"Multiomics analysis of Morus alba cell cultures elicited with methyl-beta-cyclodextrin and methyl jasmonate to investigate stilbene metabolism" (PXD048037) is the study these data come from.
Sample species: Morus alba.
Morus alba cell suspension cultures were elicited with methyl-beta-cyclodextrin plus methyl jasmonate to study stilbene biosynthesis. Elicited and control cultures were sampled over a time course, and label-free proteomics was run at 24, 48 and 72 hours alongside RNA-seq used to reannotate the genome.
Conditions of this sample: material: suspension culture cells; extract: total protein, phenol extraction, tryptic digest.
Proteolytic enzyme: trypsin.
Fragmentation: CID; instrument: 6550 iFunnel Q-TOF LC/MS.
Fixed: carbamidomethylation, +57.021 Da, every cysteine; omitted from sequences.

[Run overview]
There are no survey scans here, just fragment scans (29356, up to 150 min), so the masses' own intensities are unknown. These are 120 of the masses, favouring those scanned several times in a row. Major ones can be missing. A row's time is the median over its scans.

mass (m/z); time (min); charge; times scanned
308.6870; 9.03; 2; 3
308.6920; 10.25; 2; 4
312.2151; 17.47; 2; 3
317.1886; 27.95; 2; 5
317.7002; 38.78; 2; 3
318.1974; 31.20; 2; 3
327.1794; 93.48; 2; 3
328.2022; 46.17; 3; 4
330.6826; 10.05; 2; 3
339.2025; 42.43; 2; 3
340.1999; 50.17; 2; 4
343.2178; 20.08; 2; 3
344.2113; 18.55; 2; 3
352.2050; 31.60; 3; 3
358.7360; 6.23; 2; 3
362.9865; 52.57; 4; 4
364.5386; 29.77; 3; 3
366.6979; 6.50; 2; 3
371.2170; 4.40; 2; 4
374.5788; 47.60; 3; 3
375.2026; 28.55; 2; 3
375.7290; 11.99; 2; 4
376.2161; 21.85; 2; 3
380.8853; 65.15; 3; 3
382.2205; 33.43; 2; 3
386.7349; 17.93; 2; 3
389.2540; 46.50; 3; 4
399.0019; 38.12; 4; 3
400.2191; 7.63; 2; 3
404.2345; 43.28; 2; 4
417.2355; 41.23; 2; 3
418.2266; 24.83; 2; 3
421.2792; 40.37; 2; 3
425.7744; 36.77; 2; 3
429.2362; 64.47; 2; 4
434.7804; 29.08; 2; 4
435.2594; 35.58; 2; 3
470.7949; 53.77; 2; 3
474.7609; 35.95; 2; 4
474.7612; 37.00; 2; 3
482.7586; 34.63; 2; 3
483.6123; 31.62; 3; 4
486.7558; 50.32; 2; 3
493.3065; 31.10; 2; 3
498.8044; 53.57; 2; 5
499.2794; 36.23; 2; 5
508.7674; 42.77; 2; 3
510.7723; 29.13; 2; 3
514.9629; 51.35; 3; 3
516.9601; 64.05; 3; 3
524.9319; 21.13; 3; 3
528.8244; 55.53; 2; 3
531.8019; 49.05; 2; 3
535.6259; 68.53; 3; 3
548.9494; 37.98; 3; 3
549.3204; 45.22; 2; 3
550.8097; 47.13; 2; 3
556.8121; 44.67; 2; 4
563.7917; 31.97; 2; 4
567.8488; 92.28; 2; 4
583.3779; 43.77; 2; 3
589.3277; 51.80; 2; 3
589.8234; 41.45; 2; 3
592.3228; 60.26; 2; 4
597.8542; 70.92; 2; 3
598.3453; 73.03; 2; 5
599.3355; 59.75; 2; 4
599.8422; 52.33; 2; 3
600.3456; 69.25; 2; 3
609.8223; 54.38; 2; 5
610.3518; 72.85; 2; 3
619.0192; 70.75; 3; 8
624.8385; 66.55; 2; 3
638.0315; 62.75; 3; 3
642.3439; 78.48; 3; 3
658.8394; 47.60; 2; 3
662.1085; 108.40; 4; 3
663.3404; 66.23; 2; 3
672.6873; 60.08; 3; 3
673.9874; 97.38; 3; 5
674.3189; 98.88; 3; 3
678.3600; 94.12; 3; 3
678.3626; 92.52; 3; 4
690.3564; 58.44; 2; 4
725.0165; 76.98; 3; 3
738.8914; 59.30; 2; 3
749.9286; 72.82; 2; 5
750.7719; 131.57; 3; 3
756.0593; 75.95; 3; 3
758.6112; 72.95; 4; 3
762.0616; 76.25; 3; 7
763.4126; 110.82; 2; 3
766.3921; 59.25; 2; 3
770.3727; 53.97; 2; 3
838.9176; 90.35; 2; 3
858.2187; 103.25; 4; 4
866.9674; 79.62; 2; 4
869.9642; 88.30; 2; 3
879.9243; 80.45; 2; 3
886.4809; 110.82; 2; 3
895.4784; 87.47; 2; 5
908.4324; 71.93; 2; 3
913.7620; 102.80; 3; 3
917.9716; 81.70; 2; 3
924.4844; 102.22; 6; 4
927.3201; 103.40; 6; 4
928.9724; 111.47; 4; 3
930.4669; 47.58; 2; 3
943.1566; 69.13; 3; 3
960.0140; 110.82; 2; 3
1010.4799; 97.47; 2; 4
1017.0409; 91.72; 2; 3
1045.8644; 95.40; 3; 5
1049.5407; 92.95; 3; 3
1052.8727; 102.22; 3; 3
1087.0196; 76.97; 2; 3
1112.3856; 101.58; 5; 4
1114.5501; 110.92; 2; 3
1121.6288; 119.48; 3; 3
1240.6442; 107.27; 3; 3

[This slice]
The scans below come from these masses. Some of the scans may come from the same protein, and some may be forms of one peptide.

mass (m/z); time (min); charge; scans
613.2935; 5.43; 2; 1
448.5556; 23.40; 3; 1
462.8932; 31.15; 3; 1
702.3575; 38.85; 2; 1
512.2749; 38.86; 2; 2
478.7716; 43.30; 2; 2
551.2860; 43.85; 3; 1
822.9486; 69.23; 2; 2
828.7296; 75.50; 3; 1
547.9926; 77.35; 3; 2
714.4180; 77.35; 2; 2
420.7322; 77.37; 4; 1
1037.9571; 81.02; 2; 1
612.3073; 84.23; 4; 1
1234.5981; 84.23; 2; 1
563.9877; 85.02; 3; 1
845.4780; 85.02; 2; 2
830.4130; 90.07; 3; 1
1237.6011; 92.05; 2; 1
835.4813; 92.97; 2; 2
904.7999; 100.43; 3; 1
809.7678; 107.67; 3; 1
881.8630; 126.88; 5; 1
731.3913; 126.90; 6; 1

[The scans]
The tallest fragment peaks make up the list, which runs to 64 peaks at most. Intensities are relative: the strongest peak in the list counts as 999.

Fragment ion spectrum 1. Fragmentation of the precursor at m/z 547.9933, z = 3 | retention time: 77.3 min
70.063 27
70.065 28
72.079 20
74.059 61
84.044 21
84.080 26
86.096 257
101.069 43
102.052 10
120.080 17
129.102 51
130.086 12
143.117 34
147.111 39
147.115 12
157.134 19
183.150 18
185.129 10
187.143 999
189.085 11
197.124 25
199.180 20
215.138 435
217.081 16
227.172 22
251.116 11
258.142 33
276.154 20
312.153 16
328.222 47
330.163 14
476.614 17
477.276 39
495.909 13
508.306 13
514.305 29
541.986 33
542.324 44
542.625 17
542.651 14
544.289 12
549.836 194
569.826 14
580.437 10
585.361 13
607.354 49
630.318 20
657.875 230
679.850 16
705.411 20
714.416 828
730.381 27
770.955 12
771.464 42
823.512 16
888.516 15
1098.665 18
Ions assigned: Imm-P at 70.065; Imm-V at 72.079; y1++ at 74.059; Imm-E-H2O at 84.044; Imm-K-NH3 at 84.080; Imm-L/I at 86.096; Imm-F at 120.080; y1-H2O at 129.102; y1-NH3 at 130.086; y1 at 147.111; a2 at 187.143; internal TD-CO at 189.085; internal LL-CO at 199.180; b2 at 215.138; internal TD at 217.081; internal LL at 227.172; y2-H2O at 258.142; y2 at 276.154; internal LTD-H2O at 312.153; b3 at 328.222; internal LTD at 330.163; y12+++ at 476.614; y13+++ at 514.305; prec-H2O+++ at 541.986; prec-NH3+++ at 542.324; b5 at 544.289; y9++ at 549.836; y5 at 585.361; y10++ at 607.354; y11++ at 657.875; y12-H2O++ at 705.411; y12++ at 714.416; y13++ at 770.955; y7 at 888.516; y9 at 1098.665
Matches:
1. TLLTDPIFRPLVEK (99%)
Source protein: L-ascorbate peroxidase (APX, A0A2P1EDR3, Morus alba)

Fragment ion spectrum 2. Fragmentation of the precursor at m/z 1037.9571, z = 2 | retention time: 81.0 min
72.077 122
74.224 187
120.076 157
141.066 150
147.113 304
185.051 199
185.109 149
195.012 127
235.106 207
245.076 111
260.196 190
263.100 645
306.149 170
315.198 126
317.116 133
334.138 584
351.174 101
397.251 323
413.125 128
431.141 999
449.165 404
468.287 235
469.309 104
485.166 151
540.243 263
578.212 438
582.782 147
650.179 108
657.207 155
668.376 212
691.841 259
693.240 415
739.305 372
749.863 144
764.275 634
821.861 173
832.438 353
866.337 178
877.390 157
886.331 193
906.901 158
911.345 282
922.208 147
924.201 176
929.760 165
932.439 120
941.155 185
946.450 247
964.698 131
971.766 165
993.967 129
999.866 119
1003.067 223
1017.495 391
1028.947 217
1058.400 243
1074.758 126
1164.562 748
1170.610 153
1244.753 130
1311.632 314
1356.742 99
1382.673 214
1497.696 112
Ions assigned: y1 at 147.113; a2 at 235.106; internal DE at 245.076; y2 at 260.196; b2 at 263.100; a3 at 306.149; b3 at 334.138; y3 at 397.251; internal ADED at 431.141; b4 at 449.165; y4 at 468.287; b5 at 578.212; y10++ at 582.782; y6 at 668.376; y12++ at 691.841; b6 at 693.240; b7 at 764.275; y16++ at 906.901; b8 at 911.345; y8 at 946.450; y9 at 1017.495; prec-H2O++ at 1028.947; b9 at 1058.400; y10 at 1164.562; y11 at 1311.632; y12 at 1382.673; y13 at 1497.696
Matches:
1. (fo)-YAADEDAFFADYAEAHLK (90%)
Source protein: L-ascorbate peroxidase (APX, A0A2P1EDR3, Morus alba)

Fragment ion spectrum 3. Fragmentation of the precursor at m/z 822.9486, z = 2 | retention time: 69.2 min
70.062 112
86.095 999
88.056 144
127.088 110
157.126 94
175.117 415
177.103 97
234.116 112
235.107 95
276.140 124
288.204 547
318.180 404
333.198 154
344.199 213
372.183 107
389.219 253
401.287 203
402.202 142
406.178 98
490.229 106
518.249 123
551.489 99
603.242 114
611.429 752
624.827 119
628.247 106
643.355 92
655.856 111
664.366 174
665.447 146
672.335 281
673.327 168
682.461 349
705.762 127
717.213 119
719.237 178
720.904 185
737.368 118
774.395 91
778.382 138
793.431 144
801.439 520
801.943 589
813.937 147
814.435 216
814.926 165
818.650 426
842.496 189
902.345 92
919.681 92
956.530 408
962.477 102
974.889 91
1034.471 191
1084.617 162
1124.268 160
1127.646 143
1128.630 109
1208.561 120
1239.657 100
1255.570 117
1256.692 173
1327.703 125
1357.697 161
Ions assigned: Imm-P at 70.062; Imm-L/I at 86.095; y1 at 175.117; a2 at 177.103; y2 at 288.204; b3 at 318.180; b4 at 389.219; y3 at 401.287; b7++ at 402.202; y5 at 611.429; y11-NH3++ at 655.856; y11++ at 664.366; y6-NH3 at 665.447; b6-NH3 at 672.335; y6 at 682.461; y12++ at 720.904; prec-H2O++ at 813.937; prec-NH3++ at 814.435; y7 at 842.496; y8 at 956.530; b9 at 1034.471; y9 at 1127.646; y10-NH3 at 1239.657; y10 at 1256.692; y11 at 1327.703; b12 at 1357.697
Matches:
1. GFIAEK(carb)NCAPLILR (75%)
2. something else (25%)
Source protein: L-ascorbate peroxidase (APX, A0A2P1EDR3, Morus alba), if the peptide is right

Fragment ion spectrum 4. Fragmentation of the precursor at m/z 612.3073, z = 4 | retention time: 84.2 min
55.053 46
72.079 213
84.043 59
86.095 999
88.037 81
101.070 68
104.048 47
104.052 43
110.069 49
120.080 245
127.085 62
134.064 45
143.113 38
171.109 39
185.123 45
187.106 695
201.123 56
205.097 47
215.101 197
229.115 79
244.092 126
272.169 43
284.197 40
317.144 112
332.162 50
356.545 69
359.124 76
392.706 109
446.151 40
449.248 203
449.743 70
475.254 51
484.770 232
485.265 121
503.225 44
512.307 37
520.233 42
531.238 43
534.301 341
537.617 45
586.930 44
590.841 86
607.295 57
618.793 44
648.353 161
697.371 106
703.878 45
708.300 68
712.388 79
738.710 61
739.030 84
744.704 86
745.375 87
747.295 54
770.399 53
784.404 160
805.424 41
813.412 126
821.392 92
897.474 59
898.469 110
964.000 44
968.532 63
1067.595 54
Ions assigned: Imm-V at 72.079; Imm-Q-NH3 at 84.043; Imm-L/I at 86.095; Imm-Q at 101.070; Imm-M at 104.052; Imm-H at 110.069; Imm-F at 120.080; a2 at 187.106; internal LS at 201.123; internal FG at 205.097; b2 at 215.101; internal DQ at 244.092; internal IVA at 284.197; y8++ at 392.706; internal SDQD at 446.151; y9++ at 449.248; y14+++ at 475.254; y10++ at 484.770; b5 at 520.233; y11++ at 534.301; y12++ at 590.841; y13++ at 648.353; y7 at 697.371; y14-NH3++ at 703.878; b7 at 708.300; y14++ at 712.388; y22+++ at 744.704; y8 at 784.404; y16++ at 813.412; b8 at 821.392; y9 at 897.474; y18++ at 898.469; y19++ at 964.000; y10 at 968.532; y11 at 1067.595
Matches:
1. DVFGTMGLSDQDIVALSGGHTLGR (99%)
Source protein: L-ascorbate peroxidase (APX, A0A2P1EDR3, Morus alba)

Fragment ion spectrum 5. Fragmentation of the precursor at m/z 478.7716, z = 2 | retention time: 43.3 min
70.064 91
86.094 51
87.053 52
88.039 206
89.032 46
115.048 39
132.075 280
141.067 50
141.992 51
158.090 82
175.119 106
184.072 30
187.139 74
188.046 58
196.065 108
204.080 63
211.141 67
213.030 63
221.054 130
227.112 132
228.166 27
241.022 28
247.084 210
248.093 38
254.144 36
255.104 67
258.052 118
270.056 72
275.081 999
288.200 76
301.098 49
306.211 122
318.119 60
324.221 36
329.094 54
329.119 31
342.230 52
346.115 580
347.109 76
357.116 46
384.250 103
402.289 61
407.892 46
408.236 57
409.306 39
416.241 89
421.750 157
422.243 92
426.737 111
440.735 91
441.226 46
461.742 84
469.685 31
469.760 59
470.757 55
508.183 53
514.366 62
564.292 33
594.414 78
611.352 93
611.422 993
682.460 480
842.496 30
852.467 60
Ions assigned: Imm-P at 70.064; Imm-L/I at 86.094; y1-NH3 at 158.090; y1 at 175.119; a2 at 247.084; b2-NH3 at 258.052; b2 at 275.081; y2 at 288.200; y5++ at 306.211; a3 at 318.119; b3-NH3 at 329.094; b3 at 346.115; y7++ at 421.750; prec-H2O++ at 469.760; y4 at 514.366; y5 at 611.422; y6 at 682.460; y7 at 842.496
Matches:
1. NCAPLILR (99%)
Source protein: L-ascorbate peroxidase (APX, A0A2P1EDR3, Morus alba)

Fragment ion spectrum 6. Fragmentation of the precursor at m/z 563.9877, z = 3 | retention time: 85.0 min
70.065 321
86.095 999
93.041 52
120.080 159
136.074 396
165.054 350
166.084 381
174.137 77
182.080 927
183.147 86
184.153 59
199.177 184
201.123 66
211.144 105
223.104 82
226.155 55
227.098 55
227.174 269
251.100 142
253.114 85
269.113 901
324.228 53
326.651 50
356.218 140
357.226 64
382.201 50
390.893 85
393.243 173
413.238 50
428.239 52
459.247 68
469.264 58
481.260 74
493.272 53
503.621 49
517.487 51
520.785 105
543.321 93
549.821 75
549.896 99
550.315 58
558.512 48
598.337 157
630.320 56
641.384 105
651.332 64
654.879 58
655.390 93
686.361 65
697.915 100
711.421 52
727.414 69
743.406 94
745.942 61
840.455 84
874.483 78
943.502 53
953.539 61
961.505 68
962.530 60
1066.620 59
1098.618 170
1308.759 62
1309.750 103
Ions assigned: Imm-P at 70.065; Imm-L/I at 86.095; Imm-F at 120.080; Imm-Y at 136.074; y1 at 182.080; a2 at 199.177; internal IS at 201.123; internal PI at 211.144; b2 at 227.174; y2-H2O at 251.100; y2 at 269.113; internal PII at 324.228; b3 at 356.218; y3 at 382.201; b9++ at 549.821; b10++ at 598.337; b11++ at 654.879; b12++ at 711.421; internal PIKEQF at 743.406; b13-H2O++ at 745.942; b9 at 1098.618; b11 at 1308.759
Matches:
1. LLEPIKEQFPIISY (70%)
2. LLEPIKEQFPILSY (25%)
Source protein: L-ascorbate peroxidase (APX, A0A2P1EDR3, Morus alba)

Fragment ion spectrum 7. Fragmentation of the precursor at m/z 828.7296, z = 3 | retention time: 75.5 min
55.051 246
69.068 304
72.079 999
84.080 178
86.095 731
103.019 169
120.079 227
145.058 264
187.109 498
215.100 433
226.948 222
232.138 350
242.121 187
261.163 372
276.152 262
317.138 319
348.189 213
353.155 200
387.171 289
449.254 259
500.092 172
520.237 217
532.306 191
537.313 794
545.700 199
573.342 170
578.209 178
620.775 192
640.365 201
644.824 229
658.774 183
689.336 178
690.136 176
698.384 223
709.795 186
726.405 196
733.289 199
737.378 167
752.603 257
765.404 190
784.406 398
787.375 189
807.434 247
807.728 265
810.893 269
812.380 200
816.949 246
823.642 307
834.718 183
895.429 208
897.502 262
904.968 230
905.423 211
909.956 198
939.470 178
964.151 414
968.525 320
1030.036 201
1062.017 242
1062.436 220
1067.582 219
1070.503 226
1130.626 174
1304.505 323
Ions assigned: Imm-V at 72.079; Imm-L/I at 86.095; Imm-F at 120.079; a2 at 187.109; b2 at 215.100; y2 at 232.138; internal GGHT at 353.155; y9++ at 449.254; b5 at 520.237; y6 at 640.365; y8 at 784.406; y9 at 897.502; y10 at 968.525; y21++ at 1062.017; y11 at 1067.582; b21++ at 1070.503; b12 at 1304.505
Matches:
1. DVFGTM(ox)GLSDQDIVALSGGHTLGR + a sodium ion in place of a proton (+21.982 Da) (site open) (40%)
2. something else (60%)
Source protein: L-ascorbate peroxidase (APX, A0A2P1EDR3, Morus alba), if the peptide is right

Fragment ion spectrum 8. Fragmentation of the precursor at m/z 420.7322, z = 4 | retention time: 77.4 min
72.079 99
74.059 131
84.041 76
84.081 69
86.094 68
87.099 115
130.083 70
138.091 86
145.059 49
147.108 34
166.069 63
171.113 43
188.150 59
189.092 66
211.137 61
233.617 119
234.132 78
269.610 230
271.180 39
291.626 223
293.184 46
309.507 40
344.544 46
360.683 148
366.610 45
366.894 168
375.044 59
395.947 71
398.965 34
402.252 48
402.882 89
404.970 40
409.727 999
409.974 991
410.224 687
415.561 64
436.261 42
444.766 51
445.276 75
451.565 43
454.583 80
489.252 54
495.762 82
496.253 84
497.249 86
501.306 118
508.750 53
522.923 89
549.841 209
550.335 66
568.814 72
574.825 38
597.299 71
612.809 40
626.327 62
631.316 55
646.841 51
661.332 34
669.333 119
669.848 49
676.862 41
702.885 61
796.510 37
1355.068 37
Relative to scan 1, the neutral mass is about 37.94 Da heavier. Recurring here: scan 1's y1++ and y9++. Shifted by that mass, divided by the ion's charge: scan 1's y10++ to 626.327.
Ions assigned: Imm-V at 72.079; y1++ at 74.059; Imm-K-NH3 at 84.081; Imm-L/I at 86.094; y5++ at 293.184; y9+++ at 366.894; y7-NH3++ at 436.261; y7++ at 444.766; y11+++ at 451.565; y8++ at 501.306; y9++ at 549.841; y10++ at 626.327; b12++ at 702.885
Matches:
1. TLLTDPIFRPLVEK with a calcium ion in place of two protons (+37.947 Da) (unlocalised) (90%)
Source protein: L-ascorbate peroxidase (APX, A0A2P1EDR3, Morus alba)

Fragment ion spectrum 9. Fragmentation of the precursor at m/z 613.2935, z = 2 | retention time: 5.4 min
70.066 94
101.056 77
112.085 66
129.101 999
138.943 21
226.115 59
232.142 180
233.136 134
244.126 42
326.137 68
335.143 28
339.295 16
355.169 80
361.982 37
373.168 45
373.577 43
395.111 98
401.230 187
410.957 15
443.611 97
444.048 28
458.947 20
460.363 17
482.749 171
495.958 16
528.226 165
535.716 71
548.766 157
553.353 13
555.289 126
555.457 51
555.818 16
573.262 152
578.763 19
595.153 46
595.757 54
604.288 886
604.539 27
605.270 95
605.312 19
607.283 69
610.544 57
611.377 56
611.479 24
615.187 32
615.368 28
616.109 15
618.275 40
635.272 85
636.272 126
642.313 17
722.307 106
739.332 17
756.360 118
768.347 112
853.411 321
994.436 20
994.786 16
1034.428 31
Ions assigned: Imm-P at 70.066; Imm-R-NH3 at 112.085; y2 at 232.142; b3 at 373.168; y9-NH3++ at 482.749; y10++ at 548.766; y5 at 555.289; prec-H2O++ at 604.288; y6 at 642.313; y7-NH3 at 739.332; y7 at 756.360; b7 at 768.347; y8 at 853.411; b9 at 994.436; b10-NH3 at 1034.428
Matches:
1. EDKPNSPPEGR (99%)
Source protein: L-ascorbate peroxidase (APX, A0A2P1EDR3, Morus alba)

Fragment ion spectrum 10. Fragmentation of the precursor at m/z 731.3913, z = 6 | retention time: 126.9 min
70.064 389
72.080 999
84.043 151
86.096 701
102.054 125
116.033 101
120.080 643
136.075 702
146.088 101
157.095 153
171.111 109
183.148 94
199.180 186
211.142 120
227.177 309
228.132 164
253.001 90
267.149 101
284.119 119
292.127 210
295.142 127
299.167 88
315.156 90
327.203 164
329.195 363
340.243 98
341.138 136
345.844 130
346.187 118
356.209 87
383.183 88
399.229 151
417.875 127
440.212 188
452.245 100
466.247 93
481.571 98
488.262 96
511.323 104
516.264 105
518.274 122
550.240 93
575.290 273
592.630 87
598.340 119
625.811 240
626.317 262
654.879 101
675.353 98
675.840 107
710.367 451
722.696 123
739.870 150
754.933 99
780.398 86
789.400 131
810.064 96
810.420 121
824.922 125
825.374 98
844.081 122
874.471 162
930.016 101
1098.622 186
Ions assigned: Imm-P at 70.064; Imm-V at 72.080; Imm-E-H2O at 84.043; Imm-L/I at 86.096; Imm-E at 102.054; Imm-F at 120.080; Imm-Y at 136.075; internal GV at 157.095; internal VA at 171.111; internal PI-CO at 183.148; a2 at 199.180; internal PI at 211.142; b2 at 227.177; internal AGV at 228.132; internal YQ at 292.127; internal AGVV at 327.203; y3 at 329.195; y9+++ at 345.844; y4 at 466.247; y9++ at 518.274; y11++ at 575.290; b10++ at 598.340; y12++ at 625.811; y12++ M+1 at 626.317; b11++ at 654.879; y13++ at 675.353; y6 at 710.367; y14++ at 739.870; b13++ at 754.933; y15-H2O++ at 780.398; y15++ at 789.400; y16++ at 824.922; y17++ at 874.471; b9 at 1098.622
Matches:
1. LLEPIKEQFPIISYADFYQLAGVVAVEVTGGPEVPFHPGR (90%)
Source protein: L-ascorbate peroxidase (APX, A0A2P1EDR3, Morus alba)

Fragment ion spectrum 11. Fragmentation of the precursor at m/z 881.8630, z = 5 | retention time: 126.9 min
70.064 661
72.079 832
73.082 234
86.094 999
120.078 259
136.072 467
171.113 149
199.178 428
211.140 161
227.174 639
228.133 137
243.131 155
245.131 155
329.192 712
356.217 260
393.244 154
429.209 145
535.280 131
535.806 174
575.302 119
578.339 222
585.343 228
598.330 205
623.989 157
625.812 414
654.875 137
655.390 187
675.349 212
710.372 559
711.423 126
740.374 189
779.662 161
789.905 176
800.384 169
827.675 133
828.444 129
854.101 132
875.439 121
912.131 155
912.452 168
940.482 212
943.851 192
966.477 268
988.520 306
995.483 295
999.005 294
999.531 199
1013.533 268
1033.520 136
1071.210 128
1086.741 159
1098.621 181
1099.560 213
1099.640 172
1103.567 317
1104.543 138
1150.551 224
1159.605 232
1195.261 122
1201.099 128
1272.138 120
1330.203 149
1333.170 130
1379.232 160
Ions assigned: Imm-P at 70.064; Imm-V at 72.079; Imm-L/I at 86.094; Imm-F at 120.078; internal VA at 171.113; a2 at 199.178; b2 at 227.174; internal AGV at 228.133; internal LE at 243.131; y3 at 329.192; b3 at 356.217; y11++ at 575.302; b10++ at 598.330; y12++ at 625.812; b11++ at 654.875; y13++ at 675.349; y6 at 710.372; b12++ at 711.423; y15++ at 800.384; y26+++ at 912.131; y27+++ at 966.477; y28+++ at 995.483; y20++ at 999.005; b9 at 1098.621; y23++ at 1201.099
Matches:
1. LLEPIKEQFPIISYADFYQLAGVVAVEVTGGPEVPFHPGR + a sodium ion in place of a proton (+21.982 Da) (site open) (40%)
2. something else (60%)
Source protein: L-ascorbate peroxidase (APX, A0A2P1EDR3, Morus alba), if the peptide is right

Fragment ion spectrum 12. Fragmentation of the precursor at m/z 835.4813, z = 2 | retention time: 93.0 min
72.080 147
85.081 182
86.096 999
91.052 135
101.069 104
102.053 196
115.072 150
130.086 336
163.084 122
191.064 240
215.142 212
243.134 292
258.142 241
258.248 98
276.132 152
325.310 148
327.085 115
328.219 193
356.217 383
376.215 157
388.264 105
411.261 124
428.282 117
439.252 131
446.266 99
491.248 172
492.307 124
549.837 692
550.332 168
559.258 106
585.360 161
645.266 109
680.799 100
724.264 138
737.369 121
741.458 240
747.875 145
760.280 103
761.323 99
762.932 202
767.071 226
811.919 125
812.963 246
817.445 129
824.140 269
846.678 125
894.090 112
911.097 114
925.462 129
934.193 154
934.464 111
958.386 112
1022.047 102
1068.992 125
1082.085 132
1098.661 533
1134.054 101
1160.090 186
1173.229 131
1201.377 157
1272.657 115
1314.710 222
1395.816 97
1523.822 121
Ions assigned: no ion series assigned
Matches: unknown

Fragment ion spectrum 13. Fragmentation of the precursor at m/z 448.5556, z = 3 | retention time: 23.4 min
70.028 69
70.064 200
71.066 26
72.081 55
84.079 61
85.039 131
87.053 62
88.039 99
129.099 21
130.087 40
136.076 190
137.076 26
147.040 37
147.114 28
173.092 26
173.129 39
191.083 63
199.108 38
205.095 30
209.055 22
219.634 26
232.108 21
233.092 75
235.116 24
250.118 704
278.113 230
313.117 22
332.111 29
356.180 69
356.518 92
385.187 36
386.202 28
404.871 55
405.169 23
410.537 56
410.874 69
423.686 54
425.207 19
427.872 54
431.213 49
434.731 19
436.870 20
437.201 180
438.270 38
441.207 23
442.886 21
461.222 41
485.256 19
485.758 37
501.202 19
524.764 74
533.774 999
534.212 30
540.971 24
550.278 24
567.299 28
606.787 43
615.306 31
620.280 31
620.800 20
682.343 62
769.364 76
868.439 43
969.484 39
Ions assigned: Imm-P at 70.064; Imm-V at 72.081; Imm-K-NH3 at 84.079; Imm-D at 88.039; y1-NH3 at 130.087; Imm-Y at 136.076; y1 at 147.114; internal PT at 199.108; a2 at 250.118; b2 at 278.113; internal SED at 332.111; y6++ at 385.187; y10+++ at 410.537; y10+++ M+1 at 410.874; y7++ at 434.731; y3 at 438.270; prec-NH3+++ at 442.886; y8++ at 485.256; y9-H2O++ at 524.764; y9++ at 533.774; y10-NH3++ at 606.787; y10++ at 615.306; y5 at 682.343; y6 at 769.364; y7 at 868.439; y8 at 969.484
Matches:
1. NYPTVSEDYKK (99%)
Source protein: L-ascorbate peroxidase (APX, A0A2P1EDR3, Morus alba)

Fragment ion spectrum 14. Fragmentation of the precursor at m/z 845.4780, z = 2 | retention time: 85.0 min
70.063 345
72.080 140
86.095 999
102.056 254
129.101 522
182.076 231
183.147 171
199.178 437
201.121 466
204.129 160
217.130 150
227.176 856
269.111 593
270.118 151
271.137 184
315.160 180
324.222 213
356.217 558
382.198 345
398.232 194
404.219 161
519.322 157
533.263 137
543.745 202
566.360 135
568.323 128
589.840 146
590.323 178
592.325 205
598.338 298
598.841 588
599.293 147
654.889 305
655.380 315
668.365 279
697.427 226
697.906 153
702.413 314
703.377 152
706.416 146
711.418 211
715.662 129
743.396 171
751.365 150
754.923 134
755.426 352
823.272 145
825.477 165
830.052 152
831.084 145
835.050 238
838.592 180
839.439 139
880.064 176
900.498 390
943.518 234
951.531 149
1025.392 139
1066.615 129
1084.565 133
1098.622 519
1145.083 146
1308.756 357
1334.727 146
Compared with scan 10, this peptide measures about 2693.36 Da lighter. The peaks in common include scan 10's b2, b9, b10++ and b11++.
Ions assigned: Imm-P at 70.063; Imm-L/I at 86.095; Imm-E at 102.056; a2 at 199.178; b2 at 227.176; y2 at 269.111; b3 at 356.217; y3 at 382.198; b5 at 566.360; y5 at 592.325; b10++ at 598.338; b11++ at 654.889; b12-H2O++ at 702.413; b12++ at 711.418; b9 at 1098.622; b11 at 1308.756; y11 at 1334.727
Matches:
1. LLEPIKEQFPIISY (70%)
2. LLEPIKEQFPILSY (25%)
Source protein: L-ascorbate peroxidase (APX, A0A2P1EDR3, Morus alba)

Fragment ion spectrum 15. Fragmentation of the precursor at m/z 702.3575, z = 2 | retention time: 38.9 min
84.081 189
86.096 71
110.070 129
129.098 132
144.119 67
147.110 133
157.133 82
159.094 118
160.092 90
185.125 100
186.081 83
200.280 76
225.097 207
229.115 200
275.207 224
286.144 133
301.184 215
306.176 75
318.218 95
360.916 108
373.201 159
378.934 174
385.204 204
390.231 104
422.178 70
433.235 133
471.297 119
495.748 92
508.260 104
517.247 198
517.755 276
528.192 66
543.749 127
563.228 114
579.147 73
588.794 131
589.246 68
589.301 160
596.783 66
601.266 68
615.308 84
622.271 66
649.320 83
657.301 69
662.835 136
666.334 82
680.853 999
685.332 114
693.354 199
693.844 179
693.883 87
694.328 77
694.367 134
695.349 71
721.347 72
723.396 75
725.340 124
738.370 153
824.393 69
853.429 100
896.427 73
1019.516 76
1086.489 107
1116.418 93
Ions assigned: Imm-K-NH3 at 84.081; Imm-L/I at 86.096; Imm-H at 110.070; y1 at 147.110; a2 at 157.133; Imm-W at 159.094; b2 at 185.125; y2-NH3 at 301.184; y2 at 318.218; y3 at 433.235; b4 at 508.260; y9++ at 517.247; b10++ at 543.749; b6 at 666.334; prec-H2O++ at 693.354; prec-NH3++ at 693.844; y6-NH3 at 721.347; y6 at 738.370; b8 at 824.393; y8 at 896.427; b10 at 1086.489
Matches:
1. LAWHSAGTFDK(carb)K (85%)
2. something else (15%)
Source protein: L-ascorbate peroxidase (APX, A0A2P1EDR3, Morus alba)

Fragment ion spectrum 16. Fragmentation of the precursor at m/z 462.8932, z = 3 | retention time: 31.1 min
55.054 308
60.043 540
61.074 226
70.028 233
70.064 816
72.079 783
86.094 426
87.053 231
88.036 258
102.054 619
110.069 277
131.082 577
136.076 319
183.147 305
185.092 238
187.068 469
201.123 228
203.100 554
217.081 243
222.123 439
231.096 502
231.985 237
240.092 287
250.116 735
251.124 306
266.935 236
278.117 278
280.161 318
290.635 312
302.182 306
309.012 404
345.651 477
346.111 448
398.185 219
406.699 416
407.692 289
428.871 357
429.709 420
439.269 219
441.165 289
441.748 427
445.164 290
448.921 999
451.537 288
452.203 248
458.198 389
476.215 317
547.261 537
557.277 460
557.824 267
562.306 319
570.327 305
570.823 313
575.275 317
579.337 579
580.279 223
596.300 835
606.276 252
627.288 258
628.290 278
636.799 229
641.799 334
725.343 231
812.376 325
Relative to scan 13, this peptide measures about 43.01 Da heavier. Recurring here: scan 13's b2. Moved by the same mass, divided by the ion's charge: that scan's y5 to 725.343, y6 to 812.376, y6++ to 406.699, y10++ to 636.799.
Ions assigned: Imm-S at 60.043; Imm-P at 70.064; Imm-V at 72.079; Imm-N at 87.053; Imm-E at 102.054; Imm-Y at 136.076; a2 at 250.116; b2 at 278.117; y6-NH3++ at 398.185; y6++ at 406.699; b4-H2O at 458.198; b4 at 476.215; b5-H2O at 557.277; b5 at 575.275; y4 at 596.300; y10-NH3++ at 628.290; y10++ at 636.799; y5 at 725.343; y6 at 812.376
Matches:
1. NYPTVSEDYKK(carb) (75%)
2. NYPTVSEDYK(carb)K (15%)
Source protein: L-ascorbate peroxidase (APX, A0A2P1EDR3, Morus alba)

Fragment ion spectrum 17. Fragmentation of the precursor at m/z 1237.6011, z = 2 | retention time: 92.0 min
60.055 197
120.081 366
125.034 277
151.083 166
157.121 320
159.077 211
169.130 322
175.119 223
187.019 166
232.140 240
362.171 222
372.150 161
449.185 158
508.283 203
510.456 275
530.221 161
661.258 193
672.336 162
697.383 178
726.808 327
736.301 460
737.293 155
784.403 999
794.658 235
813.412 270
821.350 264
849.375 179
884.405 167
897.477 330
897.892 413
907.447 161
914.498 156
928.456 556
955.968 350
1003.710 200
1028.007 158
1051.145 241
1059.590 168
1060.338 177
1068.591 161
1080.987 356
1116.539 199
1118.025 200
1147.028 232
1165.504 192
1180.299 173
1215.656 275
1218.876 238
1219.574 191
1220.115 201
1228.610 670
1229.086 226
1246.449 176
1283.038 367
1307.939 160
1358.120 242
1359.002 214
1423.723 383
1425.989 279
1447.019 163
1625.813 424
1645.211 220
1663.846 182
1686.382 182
Ions assigned: Imm-F at 120.081; y1 at 175.119; y2 at 232.140; b3 at 362.171; b5-H2O at 530.221; b6-H2O at 661.258; y7 at 697.383; b7 at 736.301; y8 at 784.403; y16++ at 813.412; b8 at 849.375; y9 at 897.477; prec-H2O++ at 1228.610; prec-NH3++ at 1229.086; y16 at 1625.813
Matches:
1. DVFGT(fo)MGLSDQDIVALSGGHTLGR (25%)
2. (fo)-DVFGTMGLSDQDIVALSGGHTLGR (5%)
3. something else (70%)
Source protein: L-ascorbate peroxidase (APX, A0A2P1EDR3, Morus alba), if the peptide is right

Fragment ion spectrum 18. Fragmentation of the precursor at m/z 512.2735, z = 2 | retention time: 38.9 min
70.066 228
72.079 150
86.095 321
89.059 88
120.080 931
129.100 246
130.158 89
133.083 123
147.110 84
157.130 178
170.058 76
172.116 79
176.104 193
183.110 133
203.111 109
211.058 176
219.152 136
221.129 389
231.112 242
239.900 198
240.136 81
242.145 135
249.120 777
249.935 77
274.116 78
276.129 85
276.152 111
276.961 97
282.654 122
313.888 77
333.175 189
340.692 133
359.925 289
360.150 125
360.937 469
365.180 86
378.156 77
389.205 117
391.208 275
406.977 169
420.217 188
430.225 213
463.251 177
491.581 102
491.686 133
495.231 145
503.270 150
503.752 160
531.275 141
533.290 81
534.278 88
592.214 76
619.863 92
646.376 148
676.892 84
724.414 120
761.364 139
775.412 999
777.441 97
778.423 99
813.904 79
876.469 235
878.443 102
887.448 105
Ions assigned: Imm-L/I at 86.095; Imm-F at 120.080; y1-H2O at 129.100; y1 at 147.110; a2 at 221.129; b2-H2O at 231.112; b2 at 249.120; y2 at 276.152; y3 at 333.175; b3-H2O at 360.150; b3 at 378.156; y8-NH3++ at 430.225; prec-H2O++ at 503.270; prec-NH3++ at 503.752; y5 at 533.290; y6 at 646.376; y7 at 775.412; y8 at 876.469
Matches:
1. FTELLSGEK (99%)
Source protein: L-ascorbate peroxidase (APX, A0A2P1EDR3, Morus alba)

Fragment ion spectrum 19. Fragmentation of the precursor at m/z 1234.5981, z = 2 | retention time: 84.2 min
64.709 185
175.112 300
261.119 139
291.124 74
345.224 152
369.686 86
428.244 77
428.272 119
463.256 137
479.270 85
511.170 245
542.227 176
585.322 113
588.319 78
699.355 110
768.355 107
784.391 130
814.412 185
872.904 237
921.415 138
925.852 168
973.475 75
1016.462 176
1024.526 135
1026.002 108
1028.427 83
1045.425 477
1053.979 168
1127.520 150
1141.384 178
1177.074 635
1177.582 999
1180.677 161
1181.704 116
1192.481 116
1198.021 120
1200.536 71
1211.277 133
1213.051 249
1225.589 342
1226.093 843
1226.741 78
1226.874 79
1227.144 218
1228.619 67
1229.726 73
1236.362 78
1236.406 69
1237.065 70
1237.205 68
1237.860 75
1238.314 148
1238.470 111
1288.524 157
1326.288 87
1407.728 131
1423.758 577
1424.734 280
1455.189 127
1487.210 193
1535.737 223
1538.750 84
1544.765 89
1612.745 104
Ions assigned: no ion series assigned
Matches: no reliable match

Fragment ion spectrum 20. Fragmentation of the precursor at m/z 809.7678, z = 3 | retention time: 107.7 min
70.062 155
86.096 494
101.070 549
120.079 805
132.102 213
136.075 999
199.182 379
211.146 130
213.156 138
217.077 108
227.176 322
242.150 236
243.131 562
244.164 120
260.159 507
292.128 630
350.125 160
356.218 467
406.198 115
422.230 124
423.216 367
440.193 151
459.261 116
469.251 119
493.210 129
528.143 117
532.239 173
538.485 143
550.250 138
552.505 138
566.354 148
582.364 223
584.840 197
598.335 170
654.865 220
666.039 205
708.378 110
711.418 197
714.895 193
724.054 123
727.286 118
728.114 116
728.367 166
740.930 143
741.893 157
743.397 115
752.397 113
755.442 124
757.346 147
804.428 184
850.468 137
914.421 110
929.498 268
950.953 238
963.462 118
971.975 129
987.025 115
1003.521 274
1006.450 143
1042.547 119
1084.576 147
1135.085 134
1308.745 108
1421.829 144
Ions assigned: Imm-P at 70.062; Imm-L/I at 86.096; Imm-Q at 101.070; Imm-F at 120.079; y1 at 132.102; Imm-Y at 136.075; a2 at 199.182; b2 at 227.176; y2-H2O at 242.150; y2-NH3 at 243.131; y2 at 260.159; internal YQ at 292.128; b3 at 356.218; y3-NH3 at 406.198; y3 at 423.216; b5 at 566.354; b10++ at 598.335; b12++ at 711.418; b16++ at 929.498; y8 at 1006.450; b18++ at 1084.576; b11 at 1308.745; b12 at 1421.829
Matches:
1. LLEPIKEQFPIISYADFYQL (70%)
2. LLEPIKEQFPILSYADFYQL (25%)
Source protein: L-ascorbate peroxidase (APX, A0A2P1EDR3, Morus alba)

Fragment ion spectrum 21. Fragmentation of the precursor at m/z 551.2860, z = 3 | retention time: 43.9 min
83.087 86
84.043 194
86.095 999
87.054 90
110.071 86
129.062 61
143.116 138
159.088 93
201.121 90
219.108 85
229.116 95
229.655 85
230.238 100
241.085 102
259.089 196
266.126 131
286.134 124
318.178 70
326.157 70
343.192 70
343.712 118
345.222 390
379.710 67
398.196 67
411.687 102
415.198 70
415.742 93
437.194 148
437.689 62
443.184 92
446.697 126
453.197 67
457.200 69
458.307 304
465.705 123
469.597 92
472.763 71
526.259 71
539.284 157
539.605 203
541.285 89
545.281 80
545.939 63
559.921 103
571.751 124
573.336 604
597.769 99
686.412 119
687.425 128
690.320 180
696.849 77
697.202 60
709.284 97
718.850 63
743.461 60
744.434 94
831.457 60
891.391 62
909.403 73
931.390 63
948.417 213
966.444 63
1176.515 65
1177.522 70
Ions assigned: Imm-E-H2O at 84.043; Imm-L/I at 86.095; Imm-N at 87.054; Imm-H at 110.071; internal LD-CO at 201.121; internal LD at 229.116; y4++ at 229.655; b2-H2O at 241.085; b2 at 259.089; y6++ at 343.712; y3 at 345.222; b8++ at 411.687; y8++ at 415.742; b9-NH3++ at 446.697; y4 at 458.307; y9++ at 472.763; prec-H2O+++ at 545.281; y5 at 573.336; b12++ at 597.769; y6 at 686.412; b7-H2O at 690.320; b9-H2O at 891.391; b9 at 909.403; b10-H2O at 948.417; b10 at 966.444; b12-H2O at 1176.515; b12-NH3 at 1177.522
Matches:
1. EELAHGANSGLDIAVR (99%)
Source protein: L-ascorbate peroxidase (APX, A0A2P1EDR3, Morus alba)

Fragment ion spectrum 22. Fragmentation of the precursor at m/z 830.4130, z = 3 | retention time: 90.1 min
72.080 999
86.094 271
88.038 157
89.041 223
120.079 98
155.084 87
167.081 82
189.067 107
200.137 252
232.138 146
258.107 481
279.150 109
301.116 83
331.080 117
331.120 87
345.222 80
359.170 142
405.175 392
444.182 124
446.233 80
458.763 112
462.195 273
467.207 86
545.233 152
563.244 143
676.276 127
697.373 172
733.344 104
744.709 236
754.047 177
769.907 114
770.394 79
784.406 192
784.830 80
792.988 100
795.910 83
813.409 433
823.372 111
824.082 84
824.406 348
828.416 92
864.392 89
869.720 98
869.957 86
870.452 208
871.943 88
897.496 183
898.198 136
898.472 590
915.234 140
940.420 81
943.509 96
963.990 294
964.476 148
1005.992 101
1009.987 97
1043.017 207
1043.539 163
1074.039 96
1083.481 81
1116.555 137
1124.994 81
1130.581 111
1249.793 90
Compared with scan 4, the neutral mass is about 43.02 Da heavier. Recurring here: scan 4's y7, y8, y16++, y18++, y19++ and y22+++. Moved by the same mass: scan 4's b5 to 563.244, b8 to 864.392.
Ions assigned: Imm-V at 72.080; Imm-L/I at 86.094; Imm-D at 88.038; Imm-F at 120.079; internal MG at 189.067; y2 at 232.138; b2 at 258.107; y3 at 345.222; b3 at 405.175; b4-H2O at 444.182; b4 at 462.195; b5-H2O at 545.233; b5 at 563.244; b6-H2O at 676.276; y7 at 697.373; y22+++ at 744.709; y15++ at 769.907; y8 at 784.406; y16++ at 813.409; prec-H2O+++ at 824.406; b8 at 864.392; y17++ at 869.957; y9 at 897.496; y18++ at 898.472; y19++ at 963.990; y20-NH3++ at 1005.992; y21++ at 1043.017; y22++ at 1116.555
Matches:
1. (carb)-DVFGTMGLSDQDIVALSGGHTLGR (90%)
Source protein: L-ascorbate peroxidase (APX, A0A2P1EDR3, Morus alba)

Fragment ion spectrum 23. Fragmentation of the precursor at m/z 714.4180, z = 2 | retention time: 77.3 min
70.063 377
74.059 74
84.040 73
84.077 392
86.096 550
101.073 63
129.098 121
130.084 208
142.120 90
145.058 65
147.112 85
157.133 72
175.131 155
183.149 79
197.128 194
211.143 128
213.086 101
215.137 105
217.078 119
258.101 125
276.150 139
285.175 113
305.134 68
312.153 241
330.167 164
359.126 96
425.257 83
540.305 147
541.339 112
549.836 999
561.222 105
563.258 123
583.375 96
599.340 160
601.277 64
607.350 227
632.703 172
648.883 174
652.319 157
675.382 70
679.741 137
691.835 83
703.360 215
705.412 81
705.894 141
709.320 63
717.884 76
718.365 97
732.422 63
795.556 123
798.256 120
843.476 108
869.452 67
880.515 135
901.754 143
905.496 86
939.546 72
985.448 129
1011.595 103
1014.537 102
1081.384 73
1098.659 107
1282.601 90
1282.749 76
Against scan 1, this peptide measures about 214.14 Da lighter. Recurring here: scan 1's y1, y2, y9, y9++ and y10++.
Ions assigned: Imm-P at 70.063; Imm-T at 74.059; Imm-L/I at 86.096; y1 at 147.112; b2-H2O at 197.128; b2 at 215.137; y2 at 276.150; b3-H2O at 312.153; b3 at 330.167; b5 at 540.305; y9++ at 549.836; y10++ at 607.350; prec-H2O++ at 705.412; prec-NH3++ at 705.894; b7 at 843.476; y9 at 1098.659
Matches:
1. LTDPIFRPLVEK (98%)
Source protein: L-ascorbate peroxidase (APX, A0A2P1EDR3, Morus alba)

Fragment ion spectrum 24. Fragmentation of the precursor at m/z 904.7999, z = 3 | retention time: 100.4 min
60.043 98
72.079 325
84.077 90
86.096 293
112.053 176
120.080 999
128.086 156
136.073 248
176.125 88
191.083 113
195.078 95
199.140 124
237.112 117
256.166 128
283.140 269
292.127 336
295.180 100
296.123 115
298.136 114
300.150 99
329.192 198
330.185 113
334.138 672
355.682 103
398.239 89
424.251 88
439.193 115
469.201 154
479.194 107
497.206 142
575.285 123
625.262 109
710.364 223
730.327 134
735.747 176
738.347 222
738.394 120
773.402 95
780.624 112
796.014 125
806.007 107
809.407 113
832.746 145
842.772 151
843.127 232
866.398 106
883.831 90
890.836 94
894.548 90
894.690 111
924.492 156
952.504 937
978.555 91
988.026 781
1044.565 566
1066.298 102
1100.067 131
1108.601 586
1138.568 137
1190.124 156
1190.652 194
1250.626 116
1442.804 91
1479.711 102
Compared with scan 10, this peptide measures about 1670.93 Da lighter. The peaks in common include scan 10's y3, y6 and y11++.
Ions assigned: Imm-V at 72.079; Imm-L/I at 86.096; Imm-F at 120.080; Imm-Y at 136.073; internal GVV at 256.166; internal YQ at 292.127; y3 at 329.192; b3 at 334.138; b4-H2O at 479.194; b4 at 497.206; y11++ at 575.285; b5 at 625.262; y6 at 710.364; b6 at 738.347; y24+++ at 842.772; b8 at 866.398; y19++ at 952.504; y20++ at 988.026; y21++ at 1044.565; y22-NH3++ at 1100.067; y22++ at 1108.601; y23++ at 1190.124; y12 at 1250.626
Matches:
1. ADFYQLAGVVAVEVTGGPEVPFHPGR (90%)
Source protein: L-ascorbate peroxidase (APX, A0A2P1EDR3, Morus alba)

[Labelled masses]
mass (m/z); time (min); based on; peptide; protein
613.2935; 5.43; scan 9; EDKPNSPPEGR; APX
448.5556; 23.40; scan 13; NYPTVSEDYKK; APX
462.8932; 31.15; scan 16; NYPTVSEDYKK(carb) (site uncertain); APX
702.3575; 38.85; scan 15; LAWHSAGTFDK(carb)K; APX
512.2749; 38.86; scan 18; FTELLSGEK; APX
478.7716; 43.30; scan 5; NCAPLILR; APX
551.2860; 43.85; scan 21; EELAHGANSGLDIAVR; APX
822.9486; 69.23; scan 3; GFIAEK(carb)NCAPLILR (uncertain); APX, if the peptide is right
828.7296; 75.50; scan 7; DVFGTM(ox)GLSDQDIVALSGGHTLGR with a sodium ion in place of a proton (+21.982 Da); the site is not settled (only a guess); APX, if the peptide is right
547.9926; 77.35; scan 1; TLLTDPIFRPLVEK; APX
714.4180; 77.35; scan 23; LTDPIFRPLVEK; APX
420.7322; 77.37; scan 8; TLLTDPIFRPLVEK plus a calcium ion in place of two protons (+37.947 Da), site not determined; APX
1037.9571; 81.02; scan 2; (fo)-YAADEDAFFADYAEAHLK; APX
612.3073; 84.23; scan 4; DVFGTMGLSDQDIVALSGGHTLGR; APX
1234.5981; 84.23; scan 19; no label; -
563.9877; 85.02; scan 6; LLEPIKEQFPIISY (I or L uncertain); APX
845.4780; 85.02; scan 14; LLEPIKEQFPIISY (I or L uncertain); APX
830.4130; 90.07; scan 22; (carb)-DVFGTMGLSDQDIVALSGGHTLGR; APX
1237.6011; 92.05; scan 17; DVFGT(fo)MGLSDQDIVALSGGHTLGR (only a guess); APX, if the peptide is right
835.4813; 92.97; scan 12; no label; -
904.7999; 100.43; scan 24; ADFYQLAGVVAVEVTGGPEVPFHPGR; APX
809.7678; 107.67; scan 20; LLEPIKEQFPIISYADFYQL (I or L uncertain); APX
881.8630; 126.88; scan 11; LLEPIKEQFPIISYADFYQLAGVVAVEVTGGPEVPFHPGR and a sodium ion in place of a proton (+21.982 Da), position not fixed by the fragments (only a guess); APX, if the peptide is right
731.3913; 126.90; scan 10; LLEPIKEQFPIISYADFYQLAGVVAVEVTGGPEVPFHPGR; APX

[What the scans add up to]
- Scans 1, 2, 4, 5, 6, 8, 9, 10, 13, 14, 15, 16, 18, 20, 21, 22, 23 and 24: 14 peptides of L-ascorbate peroxidase (APX, A0A2P1EDR3, Morus alba). These scans cover residues 4-14, 31-50, 64-130, 143-166, 190-198 and 209-240 of its 249 residues. Scans 3, 7, 11 and 17 may belong here too.